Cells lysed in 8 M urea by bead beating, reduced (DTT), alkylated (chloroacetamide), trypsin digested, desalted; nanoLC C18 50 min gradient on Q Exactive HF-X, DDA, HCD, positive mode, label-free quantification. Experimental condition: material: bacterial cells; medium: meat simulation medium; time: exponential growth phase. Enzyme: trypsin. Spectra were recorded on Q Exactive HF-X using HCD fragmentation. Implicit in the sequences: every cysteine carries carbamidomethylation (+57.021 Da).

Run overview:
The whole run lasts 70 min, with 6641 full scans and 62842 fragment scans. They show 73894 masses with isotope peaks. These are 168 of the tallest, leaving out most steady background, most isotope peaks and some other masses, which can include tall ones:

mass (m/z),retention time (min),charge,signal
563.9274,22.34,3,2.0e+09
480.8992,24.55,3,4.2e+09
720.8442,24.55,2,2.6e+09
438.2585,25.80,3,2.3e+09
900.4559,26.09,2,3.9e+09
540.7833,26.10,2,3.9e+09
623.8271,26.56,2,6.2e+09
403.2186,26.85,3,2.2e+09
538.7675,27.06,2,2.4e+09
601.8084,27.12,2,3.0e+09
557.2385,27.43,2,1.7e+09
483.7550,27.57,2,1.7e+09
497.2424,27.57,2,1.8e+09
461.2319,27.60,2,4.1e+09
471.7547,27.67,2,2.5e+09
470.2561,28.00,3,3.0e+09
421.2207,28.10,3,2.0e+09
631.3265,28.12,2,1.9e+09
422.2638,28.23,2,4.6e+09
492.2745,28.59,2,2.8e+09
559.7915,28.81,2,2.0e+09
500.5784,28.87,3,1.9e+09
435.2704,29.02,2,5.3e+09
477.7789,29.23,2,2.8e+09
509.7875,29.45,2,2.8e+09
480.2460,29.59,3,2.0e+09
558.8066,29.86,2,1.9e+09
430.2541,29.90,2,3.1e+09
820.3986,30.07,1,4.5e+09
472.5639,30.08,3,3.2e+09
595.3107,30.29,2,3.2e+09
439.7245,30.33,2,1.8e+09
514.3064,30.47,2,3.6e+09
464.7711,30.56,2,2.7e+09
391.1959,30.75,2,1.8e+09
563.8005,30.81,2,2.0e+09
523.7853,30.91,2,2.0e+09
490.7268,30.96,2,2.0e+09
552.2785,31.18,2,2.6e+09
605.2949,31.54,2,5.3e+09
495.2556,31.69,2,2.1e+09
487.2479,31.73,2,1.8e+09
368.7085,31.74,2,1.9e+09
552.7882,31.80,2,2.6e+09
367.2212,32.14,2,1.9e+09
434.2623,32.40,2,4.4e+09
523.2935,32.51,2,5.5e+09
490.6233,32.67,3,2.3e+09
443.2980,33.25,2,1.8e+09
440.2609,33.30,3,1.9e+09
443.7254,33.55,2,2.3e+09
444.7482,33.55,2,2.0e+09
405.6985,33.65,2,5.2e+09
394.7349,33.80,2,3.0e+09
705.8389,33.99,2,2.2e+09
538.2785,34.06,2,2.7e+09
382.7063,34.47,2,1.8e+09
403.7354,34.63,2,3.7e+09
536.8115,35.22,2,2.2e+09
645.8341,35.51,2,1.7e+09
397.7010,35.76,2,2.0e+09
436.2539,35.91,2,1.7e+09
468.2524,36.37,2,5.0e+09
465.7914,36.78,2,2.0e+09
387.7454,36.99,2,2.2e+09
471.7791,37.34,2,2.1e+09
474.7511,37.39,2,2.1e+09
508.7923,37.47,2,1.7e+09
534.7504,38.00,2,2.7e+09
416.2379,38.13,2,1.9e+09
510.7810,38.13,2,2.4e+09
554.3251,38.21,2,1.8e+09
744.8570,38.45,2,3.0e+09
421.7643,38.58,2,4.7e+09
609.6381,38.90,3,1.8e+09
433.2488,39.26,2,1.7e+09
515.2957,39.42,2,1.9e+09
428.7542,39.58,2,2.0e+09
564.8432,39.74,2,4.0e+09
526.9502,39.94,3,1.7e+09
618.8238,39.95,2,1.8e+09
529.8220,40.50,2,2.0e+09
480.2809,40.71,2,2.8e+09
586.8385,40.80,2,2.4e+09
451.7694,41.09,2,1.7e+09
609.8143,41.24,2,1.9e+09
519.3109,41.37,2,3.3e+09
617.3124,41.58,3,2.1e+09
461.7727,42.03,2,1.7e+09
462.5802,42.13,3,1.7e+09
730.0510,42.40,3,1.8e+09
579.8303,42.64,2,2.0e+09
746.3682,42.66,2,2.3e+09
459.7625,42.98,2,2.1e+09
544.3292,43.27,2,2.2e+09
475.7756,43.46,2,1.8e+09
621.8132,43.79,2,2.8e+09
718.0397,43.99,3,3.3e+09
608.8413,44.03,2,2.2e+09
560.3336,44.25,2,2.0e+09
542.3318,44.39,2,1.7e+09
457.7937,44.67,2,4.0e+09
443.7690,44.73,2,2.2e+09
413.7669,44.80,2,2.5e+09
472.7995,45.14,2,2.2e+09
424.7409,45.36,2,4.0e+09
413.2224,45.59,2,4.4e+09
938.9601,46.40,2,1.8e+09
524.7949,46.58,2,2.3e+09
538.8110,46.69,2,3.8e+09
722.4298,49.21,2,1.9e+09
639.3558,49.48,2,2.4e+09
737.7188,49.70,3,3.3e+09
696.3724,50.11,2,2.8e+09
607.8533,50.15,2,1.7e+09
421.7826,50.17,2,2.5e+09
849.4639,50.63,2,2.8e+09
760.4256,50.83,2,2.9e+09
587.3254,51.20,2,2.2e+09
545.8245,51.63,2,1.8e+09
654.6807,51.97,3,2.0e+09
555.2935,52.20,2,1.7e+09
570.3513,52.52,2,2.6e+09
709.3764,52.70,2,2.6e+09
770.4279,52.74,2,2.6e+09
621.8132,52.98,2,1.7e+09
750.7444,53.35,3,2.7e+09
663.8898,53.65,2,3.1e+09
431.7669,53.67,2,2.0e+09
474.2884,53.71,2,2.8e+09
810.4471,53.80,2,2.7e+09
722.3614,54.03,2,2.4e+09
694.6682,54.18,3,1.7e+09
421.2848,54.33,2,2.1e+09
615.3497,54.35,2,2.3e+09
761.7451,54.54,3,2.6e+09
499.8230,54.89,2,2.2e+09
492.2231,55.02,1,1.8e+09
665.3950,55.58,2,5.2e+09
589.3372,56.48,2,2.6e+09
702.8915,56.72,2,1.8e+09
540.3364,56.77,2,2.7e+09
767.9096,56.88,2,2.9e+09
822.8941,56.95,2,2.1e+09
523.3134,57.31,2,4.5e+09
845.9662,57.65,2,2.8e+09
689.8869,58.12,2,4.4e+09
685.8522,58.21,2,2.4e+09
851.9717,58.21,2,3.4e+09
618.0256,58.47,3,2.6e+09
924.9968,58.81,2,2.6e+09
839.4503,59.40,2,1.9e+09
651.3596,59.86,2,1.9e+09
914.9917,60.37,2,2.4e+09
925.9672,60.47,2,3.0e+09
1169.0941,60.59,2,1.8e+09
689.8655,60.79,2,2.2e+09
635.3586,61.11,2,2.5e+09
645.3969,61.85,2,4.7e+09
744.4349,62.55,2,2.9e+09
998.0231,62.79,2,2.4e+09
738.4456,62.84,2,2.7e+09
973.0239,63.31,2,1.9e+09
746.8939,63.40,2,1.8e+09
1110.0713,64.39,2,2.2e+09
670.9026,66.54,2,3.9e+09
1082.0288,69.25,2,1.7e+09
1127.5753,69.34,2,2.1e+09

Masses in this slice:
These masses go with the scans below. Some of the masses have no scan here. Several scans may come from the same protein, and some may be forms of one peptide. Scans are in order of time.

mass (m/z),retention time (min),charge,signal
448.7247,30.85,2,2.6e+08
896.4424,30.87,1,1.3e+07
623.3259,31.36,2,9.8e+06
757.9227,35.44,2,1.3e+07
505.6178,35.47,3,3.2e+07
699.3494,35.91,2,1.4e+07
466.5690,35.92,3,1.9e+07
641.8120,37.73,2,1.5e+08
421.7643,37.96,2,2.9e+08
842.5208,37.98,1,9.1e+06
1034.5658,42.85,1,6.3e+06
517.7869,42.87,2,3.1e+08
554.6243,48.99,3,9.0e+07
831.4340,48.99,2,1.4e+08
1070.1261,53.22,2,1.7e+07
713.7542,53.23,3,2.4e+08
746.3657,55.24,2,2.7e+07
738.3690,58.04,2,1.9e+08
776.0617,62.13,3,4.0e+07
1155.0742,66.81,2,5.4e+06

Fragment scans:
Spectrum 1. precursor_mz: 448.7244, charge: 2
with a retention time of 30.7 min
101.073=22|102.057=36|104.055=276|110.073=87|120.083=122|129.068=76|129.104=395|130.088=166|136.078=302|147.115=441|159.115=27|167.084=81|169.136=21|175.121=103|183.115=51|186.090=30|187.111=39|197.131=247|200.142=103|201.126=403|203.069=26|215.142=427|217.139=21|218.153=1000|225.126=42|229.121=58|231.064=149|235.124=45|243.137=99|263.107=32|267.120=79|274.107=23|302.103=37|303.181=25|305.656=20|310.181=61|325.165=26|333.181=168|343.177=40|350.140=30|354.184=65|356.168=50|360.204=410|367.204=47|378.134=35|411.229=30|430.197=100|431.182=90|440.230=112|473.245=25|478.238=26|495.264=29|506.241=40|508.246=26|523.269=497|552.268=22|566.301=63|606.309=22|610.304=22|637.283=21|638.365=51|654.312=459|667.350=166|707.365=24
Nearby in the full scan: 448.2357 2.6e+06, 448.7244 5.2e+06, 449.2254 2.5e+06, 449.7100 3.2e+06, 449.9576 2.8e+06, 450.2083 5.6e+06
Proposed sequence: EIMYGQR 0.99
Source protein: Protein translocase subunit SecA (secA, A0AAW9JZ44)
Peaks accounted for: 101.07 immonium Q, 102.06 a1, 104.06 immonium M, 136.08 immonium Y, 175.12 y1, 215.14 a2, 225.13 b2-H2O, 243.14 b2, 303.18 y2, 343.18 y3-NH3, 356.17 b3-H2O, 360.20 y3, 506.24 y4-NH3, 523.27 y4, 637.28 y5-NH3, 654.31 y5

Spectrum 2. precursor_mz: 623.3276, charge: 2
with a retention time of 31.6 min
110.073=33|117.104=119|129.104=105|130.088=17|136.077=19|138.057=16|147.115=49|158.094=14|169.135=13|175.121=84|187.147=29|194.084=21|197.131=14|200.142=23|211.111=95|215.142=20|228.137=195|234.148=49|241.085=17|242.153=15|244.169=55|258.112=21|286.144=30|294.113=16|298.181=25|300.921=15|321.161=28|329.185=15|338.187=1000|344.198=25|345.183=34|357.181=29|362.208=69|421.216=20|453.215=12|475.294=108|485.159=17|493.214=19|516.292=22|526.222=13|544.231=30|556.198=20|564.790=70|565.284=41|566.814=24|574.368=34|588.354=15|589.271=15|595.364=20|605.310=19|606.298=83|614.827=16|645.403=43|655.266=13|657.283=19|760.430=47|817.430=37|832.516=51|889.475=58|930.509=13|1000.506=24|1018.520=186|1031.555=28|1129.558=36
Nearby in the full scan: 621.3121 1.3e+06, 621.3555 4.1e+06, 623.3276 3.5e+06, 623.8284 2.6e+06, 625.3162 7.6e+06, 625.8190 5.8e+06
Proposed sequence: VQEEDAVIQSK 0.99
Source protein: Protein translocase subunit SecA (secA, A0AAW9JZ44)
Peaks accounted for: 129.10 y1-H2O, 130.09 y1-NH3, 147.12 y1, 200.14 a2, 211.11 b2-NH3, 228.14 b2, 234.15 y2, 286.14 internal-DAV, 329.19 a3, 344.20 y3-H2O, 345.18 y3-NH3, 357.18 b3, 362.21 y3, 475.29 y4, 564.79 y10-H2O++, 565.28 y10-NH3++, 574.37 y5, 645.40 y6, 655.27 b6-NH3, 760.43 y7, 889.48 y8, 1000.51 y9-H2O, 1018.52 y9, 1129.56 y10-NH3

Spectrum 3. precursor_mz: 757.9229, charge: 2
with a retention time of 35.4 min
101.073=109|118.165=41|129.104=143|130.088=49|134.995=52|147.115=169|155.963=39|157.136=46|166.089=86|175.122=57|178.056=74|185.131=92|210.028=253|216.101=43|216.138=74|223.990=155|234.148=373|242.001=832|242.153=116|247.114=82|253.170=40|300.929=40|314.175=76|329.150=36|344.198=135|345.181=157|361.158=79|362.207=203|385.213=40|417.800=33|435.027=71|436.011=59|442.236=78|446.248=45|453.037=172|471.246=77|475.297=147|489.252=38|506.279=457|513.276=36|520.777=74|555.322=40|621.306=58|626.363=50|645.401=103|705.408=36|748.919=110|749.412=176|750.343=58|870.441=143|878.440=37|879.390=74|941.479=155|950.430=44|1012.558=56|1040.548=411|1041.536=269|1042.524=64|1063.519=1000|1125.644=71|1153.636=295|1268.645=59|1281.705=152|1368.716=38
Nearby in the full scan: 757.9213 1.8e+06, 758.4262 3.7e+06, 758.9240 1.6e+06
Relative to scan 2, the neutral mass is about 269.19 Da heavier. Recurring here: that scan's y1, y2, y3, y4 and y6. Shifted by that mass: scan 2's b3 to 626.36 (b5 here).
Proposed sequence: LRVQEEDAVIQSK 0.99
Source protein: Protein translocase subunit SecA (secA, A0AAW9JZ44)
Peaks accounted for: 101.07 immonium Q, 129.10 y1-H2O, 130.09 y1-NH3, 147.12 y1, 216.14 y2-H2O, 234.15 y2, 253.17 b2-NH3, 344.20 y3-H2O, 345.18 y3-NH3, 362.21 y3, 471.25 b8++, 475.30 y4, 520.78 b9++, 626.36 b5, 645.40 y6, 748.92 precursor-H2O++, 749.41 precursor-NH3++, 870.44 b7, 941.48 b8, 1012.56 a9, 1040.55 b9, 1125.64 a10, 1153.64 b10, 1281.71 b11, 1368.72 b12

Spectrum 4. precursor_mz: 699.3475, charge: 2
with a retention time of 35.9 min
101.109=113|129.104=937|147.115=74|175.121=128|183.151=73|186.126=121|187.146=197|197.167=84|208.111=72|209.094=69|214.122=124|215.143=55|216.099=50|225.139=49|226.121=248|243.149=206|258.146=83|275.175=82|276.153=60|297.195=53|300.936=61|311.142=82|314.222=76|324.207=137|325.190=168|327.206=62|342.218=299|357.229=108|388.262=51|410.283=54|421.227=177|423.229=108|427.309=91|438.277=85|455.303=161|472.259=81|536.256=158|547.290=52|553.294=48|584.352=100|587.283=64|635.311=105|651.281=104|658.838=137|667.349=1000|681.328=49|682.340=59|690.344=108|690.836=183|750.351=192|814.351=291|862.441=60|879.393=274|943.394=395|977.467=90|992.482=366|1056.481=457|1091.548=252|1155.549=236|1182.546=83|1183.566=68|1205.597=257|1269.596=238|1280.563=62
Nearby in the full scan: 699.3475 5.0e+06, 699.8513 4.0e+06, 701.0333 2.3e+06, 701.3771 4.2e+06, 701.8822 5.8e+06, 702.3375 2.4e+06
Proposed sequence: KNVLEYDDVM[Oxidation]R 0.99
Source protein: Protein translocase subunit SecA (secA, A0AAW9JZ44)
Peaks accounted for: 101.11 a1, 175.12 y1, 186.13 internal-NV-CO, 214.12 internal-NV, 225.14 b2-H2O, 226.12 b2-NH3, 243.15 b2, 314.22 a3, 324.21 b3-H2O, 325.19 b3-NH3, 327.21 internal-NVL, 342.22 b3, 357.23 y3-CH4SO, 421.23 y3, 427.31 a4, 438.28 b4-NH3, 455.30 b4, 472.26 y4-CH4SO, 536.26 y4, 584.35 b5, 587.28 y5-CH4SO, 651.28 y5, 667.35 precursor-CH4SO++, 690.34 precursor-H2O++, 690.84 precursor-NH3++, 750.35 y6-CH4SO, 814.35 y6, 862.44 b7, 879.39 y7-CH4SO, 943.39 y7, 977.47 b8, 992.48 y8-CH4SO, 1056.48 y8, 1091.55 y9-CH4SO, 1155.55 y9, 1205.60 y10-CH4SO, 1269.60 y10

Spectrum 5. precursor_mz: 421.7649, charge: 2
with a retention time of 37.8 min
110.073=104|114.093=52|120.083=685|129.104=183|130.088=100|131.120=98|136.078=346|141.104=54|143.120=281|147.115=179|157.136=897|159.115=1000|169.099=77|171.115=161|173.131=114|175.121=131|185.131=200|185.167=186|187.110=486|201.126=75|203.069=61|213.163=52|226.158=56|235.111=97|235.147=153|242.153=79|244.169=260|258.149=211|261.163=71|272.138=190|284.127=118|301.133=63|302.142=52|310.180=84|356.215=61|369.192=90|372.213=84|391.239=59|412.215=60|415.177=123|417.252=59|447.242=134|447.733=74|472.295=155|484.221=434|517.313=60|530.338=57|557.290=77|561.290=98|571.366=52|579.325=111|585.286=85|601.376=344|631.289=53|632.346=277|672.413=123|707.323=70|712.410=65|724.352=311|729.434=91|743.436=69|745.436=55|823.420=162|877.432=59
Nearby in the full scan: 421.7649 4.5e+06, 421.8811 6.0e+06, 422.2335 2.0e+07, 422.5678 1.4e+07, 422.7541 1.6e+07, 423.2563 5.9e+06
Proposed sequence: IQAILER 0.90
Source protein: Protein translocase subunit SecA (secA, A0AAW9JZ44)
Peaks accounted for: 175.12 y1, 242.15 b2, 356.22 y6-H2O++, 417.25 y3, 530.34 y4, 601.38 y5, 712.41 y6-NH3, 729.43 y6
Likely interfering peptide: RDPDFNQFPK (3+), giving 147.12 y1, 244.17 y2, 272.14 b2, 369.19 b3, 391.24 y3, 484.22 b4, 631.29 b5

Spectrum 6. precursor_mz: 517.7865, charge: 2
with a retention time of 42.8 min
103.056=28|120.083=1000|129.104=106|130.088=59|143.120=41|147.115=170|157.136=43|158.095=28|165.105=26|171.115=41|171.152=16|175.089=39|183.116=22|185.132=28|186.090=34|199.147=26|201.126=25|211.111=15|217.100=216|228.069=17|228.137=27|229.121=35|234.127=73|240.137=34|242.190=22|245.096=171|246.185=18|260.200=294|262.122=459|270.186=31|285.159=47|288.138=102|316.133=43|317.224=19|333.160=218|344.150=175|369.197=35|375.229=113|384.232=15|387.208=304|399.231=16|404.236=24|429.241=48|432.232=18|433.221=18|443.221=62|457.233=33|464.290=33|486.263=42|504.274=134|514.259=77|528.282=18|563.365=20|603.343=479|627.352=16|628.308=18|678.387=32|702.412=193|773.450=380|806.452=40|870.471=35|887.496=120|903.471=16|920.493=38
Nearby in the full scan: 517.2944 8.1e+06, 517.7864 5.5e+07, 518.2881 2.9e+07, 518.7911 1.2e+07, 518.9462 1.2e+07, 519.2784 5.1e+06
Proposed sequence: FNAVVEDIK 0.99
Source protein: Protein translocase subunit SecA (secA, A0AAW9JZ44)
Peaks accounted for: 120.08 immonium F, 129.10 y1-H2O, 130.09 y1-NH3, 143.12 internal-AV-CO, 147.12 y1, 158.10 internal-NA-CO, 171.12 internal-AV, 171.15 internal-VV-CO, 186.09 internal-NA, 199.15 internal-VV, 201.13 internal-VE-CO, 211.11 internal-VE-H2O, 229.12 internal-VE, 234.13 a2, 242.19 y2-H2O, 245.10 b2-NH3, 260.20 y2, 262.12 b2, 270.19 internal-AVV, 285.16 internal-NAV, 316.13 b3-NH3, 333.16 b3, 344.15 internal-VED, 375.23 y3, 384.23 internal-NAVV, 399.23 internal-AVVE, 404.24 a4, 432.23 b4, 443.22 internal-VVED, 457.23 internal-VEDI, 486.26 y4-H2O, 504.27 y4, 603.34 y5, 702.41 y6, 773.45 y7, 870.47 y8-NH3, 887.50 y8

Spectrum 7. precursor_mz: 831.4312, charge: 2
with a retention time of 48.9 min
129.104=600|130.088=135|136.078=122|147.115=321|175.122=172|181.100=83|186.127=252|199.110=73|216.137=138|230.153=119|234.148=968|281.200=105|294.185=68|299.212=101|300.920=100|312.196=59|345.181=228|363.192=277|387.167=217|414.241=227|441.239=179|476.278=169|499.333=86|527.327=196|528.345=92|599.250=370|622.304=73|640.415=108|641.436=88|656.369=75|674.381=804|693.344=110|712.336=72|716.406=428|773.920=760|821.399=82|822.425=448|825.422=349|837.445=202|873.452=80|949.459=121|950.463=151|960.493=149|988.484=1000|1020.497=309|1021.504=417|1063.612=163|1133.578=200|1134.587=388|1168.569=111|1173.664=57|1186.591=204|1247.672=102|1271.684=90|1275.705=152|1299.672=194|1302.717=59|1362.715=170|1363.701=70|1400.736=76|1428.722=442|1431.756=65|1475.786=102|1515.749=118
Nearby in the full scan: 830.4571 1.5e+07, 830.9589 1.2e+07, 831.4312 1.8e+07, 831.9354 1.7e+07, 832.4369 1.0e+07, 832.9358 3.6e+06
Proposed sequence: DDRPDLLYPTLESK 0.99
Source protein: Protein translocase subunit SecA (secA, A0AAW9JZ44)
Peaks accounted for: 129.10 y1-H2O, 130.09 y1-NH3, 136.08 immonium Y, 147.12 y1, 181.10 internal-PT-H2O, 199.11 internal-PT, 216.14 y2-H2O, 234.15 y2, 294.19 internal-PTL-H2O, 312.20 internal-PTL, 345.18 y3-H2O, 363.19 y3, 387.17 b3, 441.24 internal-PTLE, 476.28 y4, 599.25 b5, 656.37 y6-H2O, 674.38 y6, 712.34 b6, 716.41 y12++, 773.92 y13++, 822.43 precursor-H2O++, 825.42 b7, 837.45 y7, 960.49 a8, 988.48 b8, 1063.61 y9, 1168.57 b10-H2O, 1186.59 b10, 1271.68 a11, 1275.71 y11, 1299.67 b11, 1428.72 b12, 1515.75 b13
Likely interfering peptide: GKLDIIAQQAANFDR (2+), giving 175.12 y1, 186.13 b2, 299.21 b3, 414.24 b4, 527.33 b5, 622.30 y5, 640.42 b6, 693.34 y6, 821.40 y7, 949.46 y8, 1020.50 y9, 1133.58 y10

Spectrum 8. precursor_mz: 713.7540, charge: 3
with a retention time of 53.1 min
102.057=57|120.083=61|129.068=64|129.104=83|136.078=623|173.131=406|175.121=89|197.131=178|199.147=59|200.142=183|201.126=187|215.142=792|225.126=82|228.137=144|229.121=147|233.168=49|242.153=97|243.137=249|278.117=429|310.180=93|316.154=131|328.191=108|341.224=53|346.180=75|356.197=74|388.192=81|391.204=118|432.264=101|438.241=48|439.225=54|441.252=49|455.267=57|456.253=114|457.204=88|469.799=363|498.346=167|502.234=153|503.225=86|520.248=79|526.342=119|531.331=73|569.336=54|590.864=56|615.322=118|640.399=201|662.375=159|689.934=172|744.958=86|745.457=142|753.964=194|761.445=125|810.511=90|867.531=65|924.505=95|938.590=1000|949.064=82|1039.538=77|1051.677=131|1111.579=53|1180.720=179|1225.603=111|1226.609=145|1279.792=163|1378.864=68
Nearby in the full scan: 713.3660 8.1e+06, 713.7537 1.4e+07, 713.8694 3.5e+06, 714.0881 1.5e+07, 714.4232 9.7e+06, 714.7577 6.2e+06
Proposed sequence: EIYNIQVVEIPTNKPIIR 0.99
Source protein: Protein translocase subunit SecA (secA, A0AAW9JZ44)
Peaks accounted for: 102.06 a1, 136.08 immonium Y, 175.12 y1, 199.15 internal-VV, 200.14 internal-NI-CO, 215.14 a2, 225.13 b2-H2O, 228.14 internal-NI, 229.12 internal-VE, 242.15 internal-IQ, 243.14 b2, 278.12 internal-YN, 310.18 internal-VVE-H2O, 328.19 internal-VVE, 341.22 internal-IQV, 356.20 internal-NIQ, 388.19 b3-H2O, 391.20 internal-IYN, 441.25 internal-PTNK, 455.27 internal-NIQV, 456.25 internal-QVVE, 469.80 y8++, 498.35 y4, 502.23 b4-H2O, 503.23 b4-NH3, 520.25 b4, 526.34 y9++, 590.86 y10++, 615.32 b5-H2O, 640.40 y11++, 689.93 y12++, 744.96 y13-H2O++, 745.46 y13-NH3++, 753.96 y13++, 810.51 y14++, 867.53 y15++, 938.59 y8, 949.06 y16++, 1051.68 y9, 1180.72 y10, 1279.79 y11, 1378.86 y12
Likely interfering peptide: SIDADYVMVTVGR (2+), giving 201.13 b2, 316.15 b3, 432.26 y4, 531.33 y5, 662.38 y6, 761.45 y7, 924.51 y8, 1039.54 y9, 1225.60 y11

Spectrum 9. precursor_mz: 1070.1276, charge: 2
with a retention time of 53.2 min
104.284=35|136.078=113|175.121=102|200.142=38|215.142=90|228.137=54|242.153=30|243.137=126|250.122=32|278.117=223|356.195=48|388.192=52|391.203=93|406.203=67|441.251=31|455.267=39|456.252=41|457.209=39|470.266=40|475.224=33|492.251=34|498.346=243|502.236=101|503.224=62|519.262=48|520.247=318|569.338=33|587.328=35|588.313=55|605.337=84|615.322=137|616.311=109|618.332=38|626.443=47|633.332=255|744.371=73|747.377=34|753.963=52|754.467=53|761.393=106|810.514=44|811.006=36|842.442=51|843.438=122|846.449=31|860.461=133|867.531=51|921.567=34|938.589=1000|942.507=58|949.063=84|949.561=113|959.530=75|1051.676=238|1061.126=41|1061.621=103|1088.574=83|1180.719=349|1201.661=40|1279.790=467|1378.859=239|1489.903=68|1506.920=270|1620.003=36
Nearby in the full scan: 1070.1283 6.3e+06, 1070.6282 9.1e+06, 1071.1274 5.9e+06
Same neutral mass as scan 8, at another charge and at about the same time. Shared peaks include scan 8's y8, y9, y10, y11, y12, y13++, y15++ and y16++.
Proposed sequence: EIYNIQVVEIPTNKPIIR 0.99
Source protein: Protein translocase subunit SecA (secA, A0AAW9JZ44)
Peaks accounted for: 136.08 immonium Y, 175.12 y1, 200.14 internal-NI-CO, 215.14 a2, 228.14 internal-NI, 242.15 internal-IQ, 243.14 b2, 250.12 internal-YN-CO, 278.12 internal-YN, 356.20 internal-NIQ, 388.19 b3-H2O, 391.20 internal-IYN, 406.20 b3, 441.25 internal-PTNK, 455.27 internal-NIQV, 456.25 internal-QVVE, 492.25 a4, 498.35 y4, 502.24 b4-H2O, 503.22 b4-NH3, 519.26 internal-YNIQ, 520.25 b4, 605.34 a5, 615.32 b5-H2O, 616.31 b5-NH3, 626.44 y5, 633.33 b5, 744.37 b6-NH3, 753.96 y13++, 754.47 y13++ M+1, 761.39 b6, 843.44 b7-NH3, 860.46 b7, 867.53 y15++, 921.57 y8-NH3, 938.59 y8, 942.51 b8-NH3, 949.06 y16++, 949.56 y16++ M+1, 959.53 b8, 1051.68 y9, 1061.13 precursor-H2O++, 1061.62 precursor-NH3++, 1088.57 b9, 1180.72 y10, 1201.66 b10, 1279.79 y11, 1378.86 y12, 1489.90 y13-NH3, 1506.92 y13, 1620.00 y14

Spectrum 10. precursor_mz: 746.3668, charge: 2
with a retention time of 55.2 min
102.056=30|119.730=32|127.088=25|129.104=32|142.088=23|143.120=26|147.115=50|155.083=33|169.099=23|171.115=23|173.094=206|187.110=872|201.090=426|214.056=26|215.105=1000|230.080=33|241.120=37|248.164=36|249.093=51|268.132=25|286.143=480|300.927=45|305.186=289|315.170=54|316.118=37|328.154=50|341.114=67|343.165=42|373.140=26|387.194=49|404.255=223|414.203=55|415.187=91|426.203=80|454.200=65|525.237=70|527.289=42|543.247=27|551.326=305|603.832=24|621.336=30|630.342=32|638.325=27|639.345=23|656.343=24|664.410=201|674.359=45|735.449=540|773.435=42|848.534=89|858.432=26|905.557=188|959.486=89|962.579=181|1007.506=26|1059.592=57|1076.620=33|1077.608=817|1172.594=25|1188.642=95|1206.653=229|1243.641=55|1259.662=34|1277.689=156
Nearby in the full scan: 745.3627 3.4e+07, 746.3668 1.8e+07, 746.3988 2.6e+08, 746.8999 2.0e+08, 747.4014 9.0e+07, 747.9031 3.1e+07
Proposed sequence: TM[Oxidation]ANVTFQNFFR 0.90
Source protein: Protein translocase subunit SecA (secA, A0AAW9JZ44)
Peaks accounted for: 249.09 b2, 858.43 y6, 959.49 y7, 1172.59 y9, 1243.64 y10
Likely interfering peptide: DVAENGGIALFVGTK (2+), giving 147.12 y1, 215.11 b2, 248.16 y2, 286.14 b3, 305.19 y3, 404.26 y4, 415.19 b4, 551.33 y5, 664.41 y6, 735.45 y7, 848.53 y8, 905.56 y9, 962.58 y10, 1076.62 y11

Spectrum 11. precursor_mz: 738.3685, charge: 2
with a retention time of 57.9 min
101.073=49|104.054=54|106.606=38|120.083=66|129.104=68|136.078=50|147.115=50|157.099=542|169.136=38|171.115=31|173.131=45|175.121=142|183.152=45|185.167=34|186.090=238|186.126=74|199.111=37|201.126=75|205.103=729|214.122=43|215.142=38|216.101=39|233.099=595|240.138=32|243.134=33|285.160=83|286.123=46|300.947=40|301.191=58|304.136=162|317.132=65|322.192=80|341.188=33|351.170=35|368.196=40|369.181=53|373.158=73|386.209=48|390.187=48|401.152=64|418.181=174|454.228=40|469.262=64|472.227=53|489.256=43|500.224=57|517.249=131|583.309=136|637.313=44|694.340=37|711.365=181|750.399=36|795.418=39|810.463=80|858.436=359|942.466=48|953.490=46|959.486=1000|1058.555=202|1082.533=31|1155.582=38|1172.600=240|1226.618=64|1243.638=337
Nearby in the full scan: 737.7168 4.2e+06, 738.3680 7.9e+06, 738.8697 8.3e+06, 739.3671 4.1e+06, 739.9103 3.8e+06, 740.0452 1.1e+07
Against scan 10, this peptide measures about 16.00 Da lighter. Shared peaks include that scan's y6, y7, y9 and y10. Moved by the same mass: that scan's b2 to 233.10.
Proposed sequence: TMANVTFQNFFR 0.99
Source protein: Protein translocase subunit SecA (secA, A0AAW9JZ44)
Peaks accounted for: 101.07 immonium Q, 104.05 immonium M, 120.08 immonium F, 173.13 internal-VT-CO, 175.12 y1, 186.09 internal-AN, 186.13 internal-NV-CO, 201.13 internal-VT, 205.10 a2, 214.12 internal-NV, 233.10 b2, 285.16 internal-ANV, 286.12 b3-H2O, 304.14 b3, 317.13 internal-MAN, 322.19 y2, 386.21 internal-ANVT, 390.19 a4, 401.15 b4-NH3, 418.18 b4, 469.26 y3, 489.26 a5, 500.22 b5-NH3, 517.25 b5, 583.31 y4, 694.34 y5-NH3, 711.37 y5, 858.44 y6, 942.47 y7-NH3, 959.49 y7, 1058.56 y8, 1155.58 y9-NH3, 1172.60 y9, 1226.62 y10-NH3, 1243.64 y10

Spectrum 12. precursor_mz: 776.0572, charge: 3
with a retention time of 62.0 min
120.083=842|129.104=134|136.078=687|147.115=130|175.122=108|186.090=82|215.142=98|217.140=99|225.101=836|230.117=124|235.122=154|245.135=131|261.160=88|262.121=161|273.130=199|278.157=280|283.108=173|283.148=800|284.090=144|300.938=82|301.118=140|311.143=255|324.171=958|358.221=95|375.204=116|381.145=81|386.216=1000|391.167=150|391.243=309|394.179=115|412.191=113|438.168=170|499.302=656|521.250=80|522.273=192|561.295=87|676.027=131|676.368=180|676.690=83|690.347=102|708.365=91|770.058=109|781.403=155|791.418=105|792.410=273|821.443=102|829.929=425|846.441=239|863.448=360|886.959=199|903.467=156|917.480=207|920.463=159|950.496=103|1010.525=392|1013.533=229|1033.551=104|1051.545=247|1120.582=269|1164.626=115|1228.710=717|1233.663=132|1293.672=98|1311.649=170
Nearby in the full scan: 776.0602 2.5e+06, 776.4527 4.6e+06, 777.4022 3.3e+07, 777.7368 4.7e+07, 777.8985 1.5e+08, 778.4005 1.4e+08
Proposed sequence: QGDPGVTQFYLSLEDELMKR 0.90
Source protein: Protein translocase subunit SecA (secA, A0AAW9JZ44)
Peaks accounted for: 120.08 immonium F, 136.08 immonium Y, 175.12 y1, 186.09 b2, 283.11 b3-H2O, 284.09 b3-NH3, 301.12 b3, 381.15 b4-NH3, 438.17 b5-NH3, 676.03 y17+++, 770.06 precursor-H2O+++, 791.42 y6, 886.96 y14++, 920.46 y7, 1013.53 y17++, 1033.55 y8, 1120.58 y9, 1233.66 y10
Likely interfering peptide: IMFEIAGVSEEVAR (2+), giving 245.14 b2, 521.25 b4, 690.35 y6, 846.44 y8, 917.48 y9

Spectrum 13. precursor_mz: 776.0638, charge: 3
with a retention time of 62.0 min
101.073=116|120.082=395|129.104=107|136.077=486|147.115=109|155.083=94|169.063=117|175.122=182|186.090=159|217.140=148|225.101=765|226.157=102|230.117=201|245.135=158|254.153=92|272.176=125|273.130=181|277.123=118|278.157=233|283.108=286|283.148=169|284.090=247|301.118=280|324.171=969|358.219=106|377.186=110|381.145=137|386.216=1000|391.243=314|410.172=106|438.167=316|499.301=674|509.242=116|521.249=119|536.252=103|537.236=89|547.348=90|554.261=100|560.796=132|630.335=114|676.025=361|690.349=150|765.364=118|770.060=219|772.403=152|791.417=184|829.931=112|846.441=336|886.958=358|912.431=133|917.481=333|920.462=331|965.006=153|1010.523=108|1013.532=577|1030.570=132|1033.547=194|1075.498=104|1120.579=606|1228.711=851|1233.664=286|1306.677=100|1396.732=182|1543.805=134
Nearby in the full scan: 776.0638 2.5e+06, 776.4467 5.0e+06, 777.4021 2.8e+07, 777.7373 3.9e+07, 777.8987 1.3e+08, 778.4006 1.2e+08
Same precursor as scan 12 and at about the same time. The peaks in common include that scan's y6, y7, y8, y9, y10, y14++, y17++ and y17+++.
Proposed sequence: QGDPGVTQFYLSLEDELMKR 0.99
Source protein: Protein translocase subunit SecA (secA, A0AAW9JZ44)
Peaks accounted for: 101.07 a1, 120.08 immonium F, 136.08 immonium Y, 155.08 internal-PG, 169.06 b2-NH3, 175.12 y1, 186.09 b2, 230.12 internal-TQ, 254.15 internal-PGV, 283.11 b3-H2O, 284.09 b3-NH3, 301.12 b3, 377.19 internal-TQF, 381.15 b4-NH3, 438.17 b5-NH3, 536.25 b6-H2O, 537.24 b6-NH3, 547.35 y4, 554.26 b6, 560.80 y9++, 630.34 internal-PGVTQF, 676.03 y17+++, 690.35 y11-NH3++, 765.36 b8-H2O, 770.06 precursor-H2O+++, 772.40 y12++, 791.42 y6, 886.96 y14++, 912.43 b9-H2O, 920.46 y7, 965.01 y16++, 1013.53 y17++, 1033.55 y8, 1075.50 b10-H2O, 1120.58 y9, 1233.66 y10, 1396.73 y11, 1543.81 y12
Likely interfering peptide: IMFEIAGVSEEVAR (2+), giving 245.14 b2, 521.25 b4, 846.44 y8, 917.48 y9, 1030.57 y10, 1306.68 y12

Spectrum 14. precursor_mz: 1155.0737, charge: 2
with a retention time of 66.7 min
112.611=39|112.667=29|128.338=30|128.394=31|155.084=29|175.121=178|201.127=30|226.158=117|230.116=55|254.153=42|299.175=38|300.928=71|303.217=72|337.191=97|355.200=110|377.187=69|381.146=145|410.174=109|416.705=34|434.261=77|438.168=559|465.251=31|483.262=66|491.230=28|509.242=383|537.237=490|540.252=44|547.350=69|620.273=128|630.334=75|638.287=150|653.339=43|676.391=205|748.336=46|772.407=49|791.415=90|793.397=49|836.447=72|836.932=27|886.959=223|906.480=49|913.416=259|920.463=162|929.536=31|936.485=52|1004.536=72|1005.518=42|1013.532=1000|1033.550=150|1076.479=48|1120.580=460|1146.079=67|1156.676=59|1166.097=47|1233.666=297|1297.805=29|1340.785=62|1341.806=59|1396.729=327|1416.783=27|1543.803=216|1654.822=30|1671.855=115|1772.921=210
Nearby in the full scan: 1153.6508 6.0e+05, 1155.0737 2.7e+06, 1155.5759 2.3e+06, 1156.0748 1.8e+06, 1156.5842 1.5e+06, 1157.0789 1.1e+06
Relative to scan 12, this peptide measures about 17.02 Da lighter. Shared peaks include that scan's y1, y6, y7, y8, y9, y10, y14++ and y17++.
Proposed sequence: [Gln->pyro-Glu]-QGDPGVTQFYLSLEDELMKR 0.99
Source protein: Protein translocase subunit SecA (secA, A0AAW9JZ44)
Peaks accounted for: 155.08 internal-PG, 175.12 y1, 201.13 internal-VT, 230.12 internal-TQ, 254.15 internal-PGV, 303.22 y2, 355.20 internal-PGVT, 377.19 internal-TQF, 381.15 b4, 410.17 a5, 434.26 y3, 438.17 b5, 483.26 internal-PGVTQ, 509.24 a6, 537.24 b6, 540.25 internal-TQFY, 547.35 y4, 620.27 b7-H2O, 630.33 internal-PGVTQF, 638.29 b7, 676.39 y5, 748.34 b8-H2O, 772.41 y12++, 791.42 y6, 886.96 y14++, 913.42 b9, 920.46 y7, 1004.54 y17-H2O++, 1013.53 y17++, 1033.55 y8, 1076.48 b10, 1120.58 y9, 1146.08 precursor-H2O++, 1233.67 y10, 1396.73 y11, 1543.80 y12, 1654.82 y13-NH3, 1671.86 y13, 1772.92 y14

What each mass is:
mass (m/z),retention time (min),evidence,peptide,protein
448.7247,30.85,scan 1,EIMYGQR,secA
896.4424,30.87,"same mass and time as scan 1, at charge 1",EIMYGQR,secA
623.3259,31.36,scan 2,VQEEDAVIQSK,secA
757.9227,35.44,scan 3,LRVQEEDAVIQSK,secA
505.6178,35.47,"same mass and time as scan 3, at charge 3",LRVQEEDAVIQSK,secA
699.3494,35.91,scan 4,KNVLEYDDVM[Oxidation]R,secA
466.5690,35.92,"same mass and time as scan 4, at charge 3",KNVLEYDDVM[Oxidation]R,secA
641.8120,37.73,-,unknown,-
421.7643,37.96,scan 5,IQAILER,secA
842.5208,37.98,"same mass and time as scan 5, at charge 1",IQAILER,secA
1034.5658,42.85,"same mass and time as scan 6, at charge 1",FNAVVEDIK,secA
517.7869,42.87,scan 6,FNAVVEDIK,secA
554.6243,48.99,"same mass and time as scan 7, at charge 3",DDRPDLLYPTLESK,secA
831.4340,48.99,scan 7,DDRPDLLYPTLESK,secA
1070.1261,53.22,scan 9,EIYNIQVVEIPTNKPIIR,secA
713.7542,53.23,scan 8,EIYNIQVVEIPTNKPIIR,secA
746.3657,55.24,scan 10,TM[Oxidation]ANVTFQNFFR,secA
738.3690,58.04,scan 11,TMANVTFQNFFR,secA
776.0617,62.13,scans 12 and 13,QGDPGVTQFYLSLEDELMKR,secA
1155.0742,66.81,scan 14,[Gln->pyro-Glu]-QGDPGVTQFYLSLEDELMKR,secA

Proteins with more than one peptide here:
- Scans 1, 2, 3, 4, 5, 6, 7, 8, 9, 10, 11, 12, 13 and 14: 10 peptides of Protein translocase subunit SecA (secA, A0AAW9JZ44). These scans cover residues 351-362, 383-423, 529-548, 554-573, 595-605 and 609-615 of its 839 residues.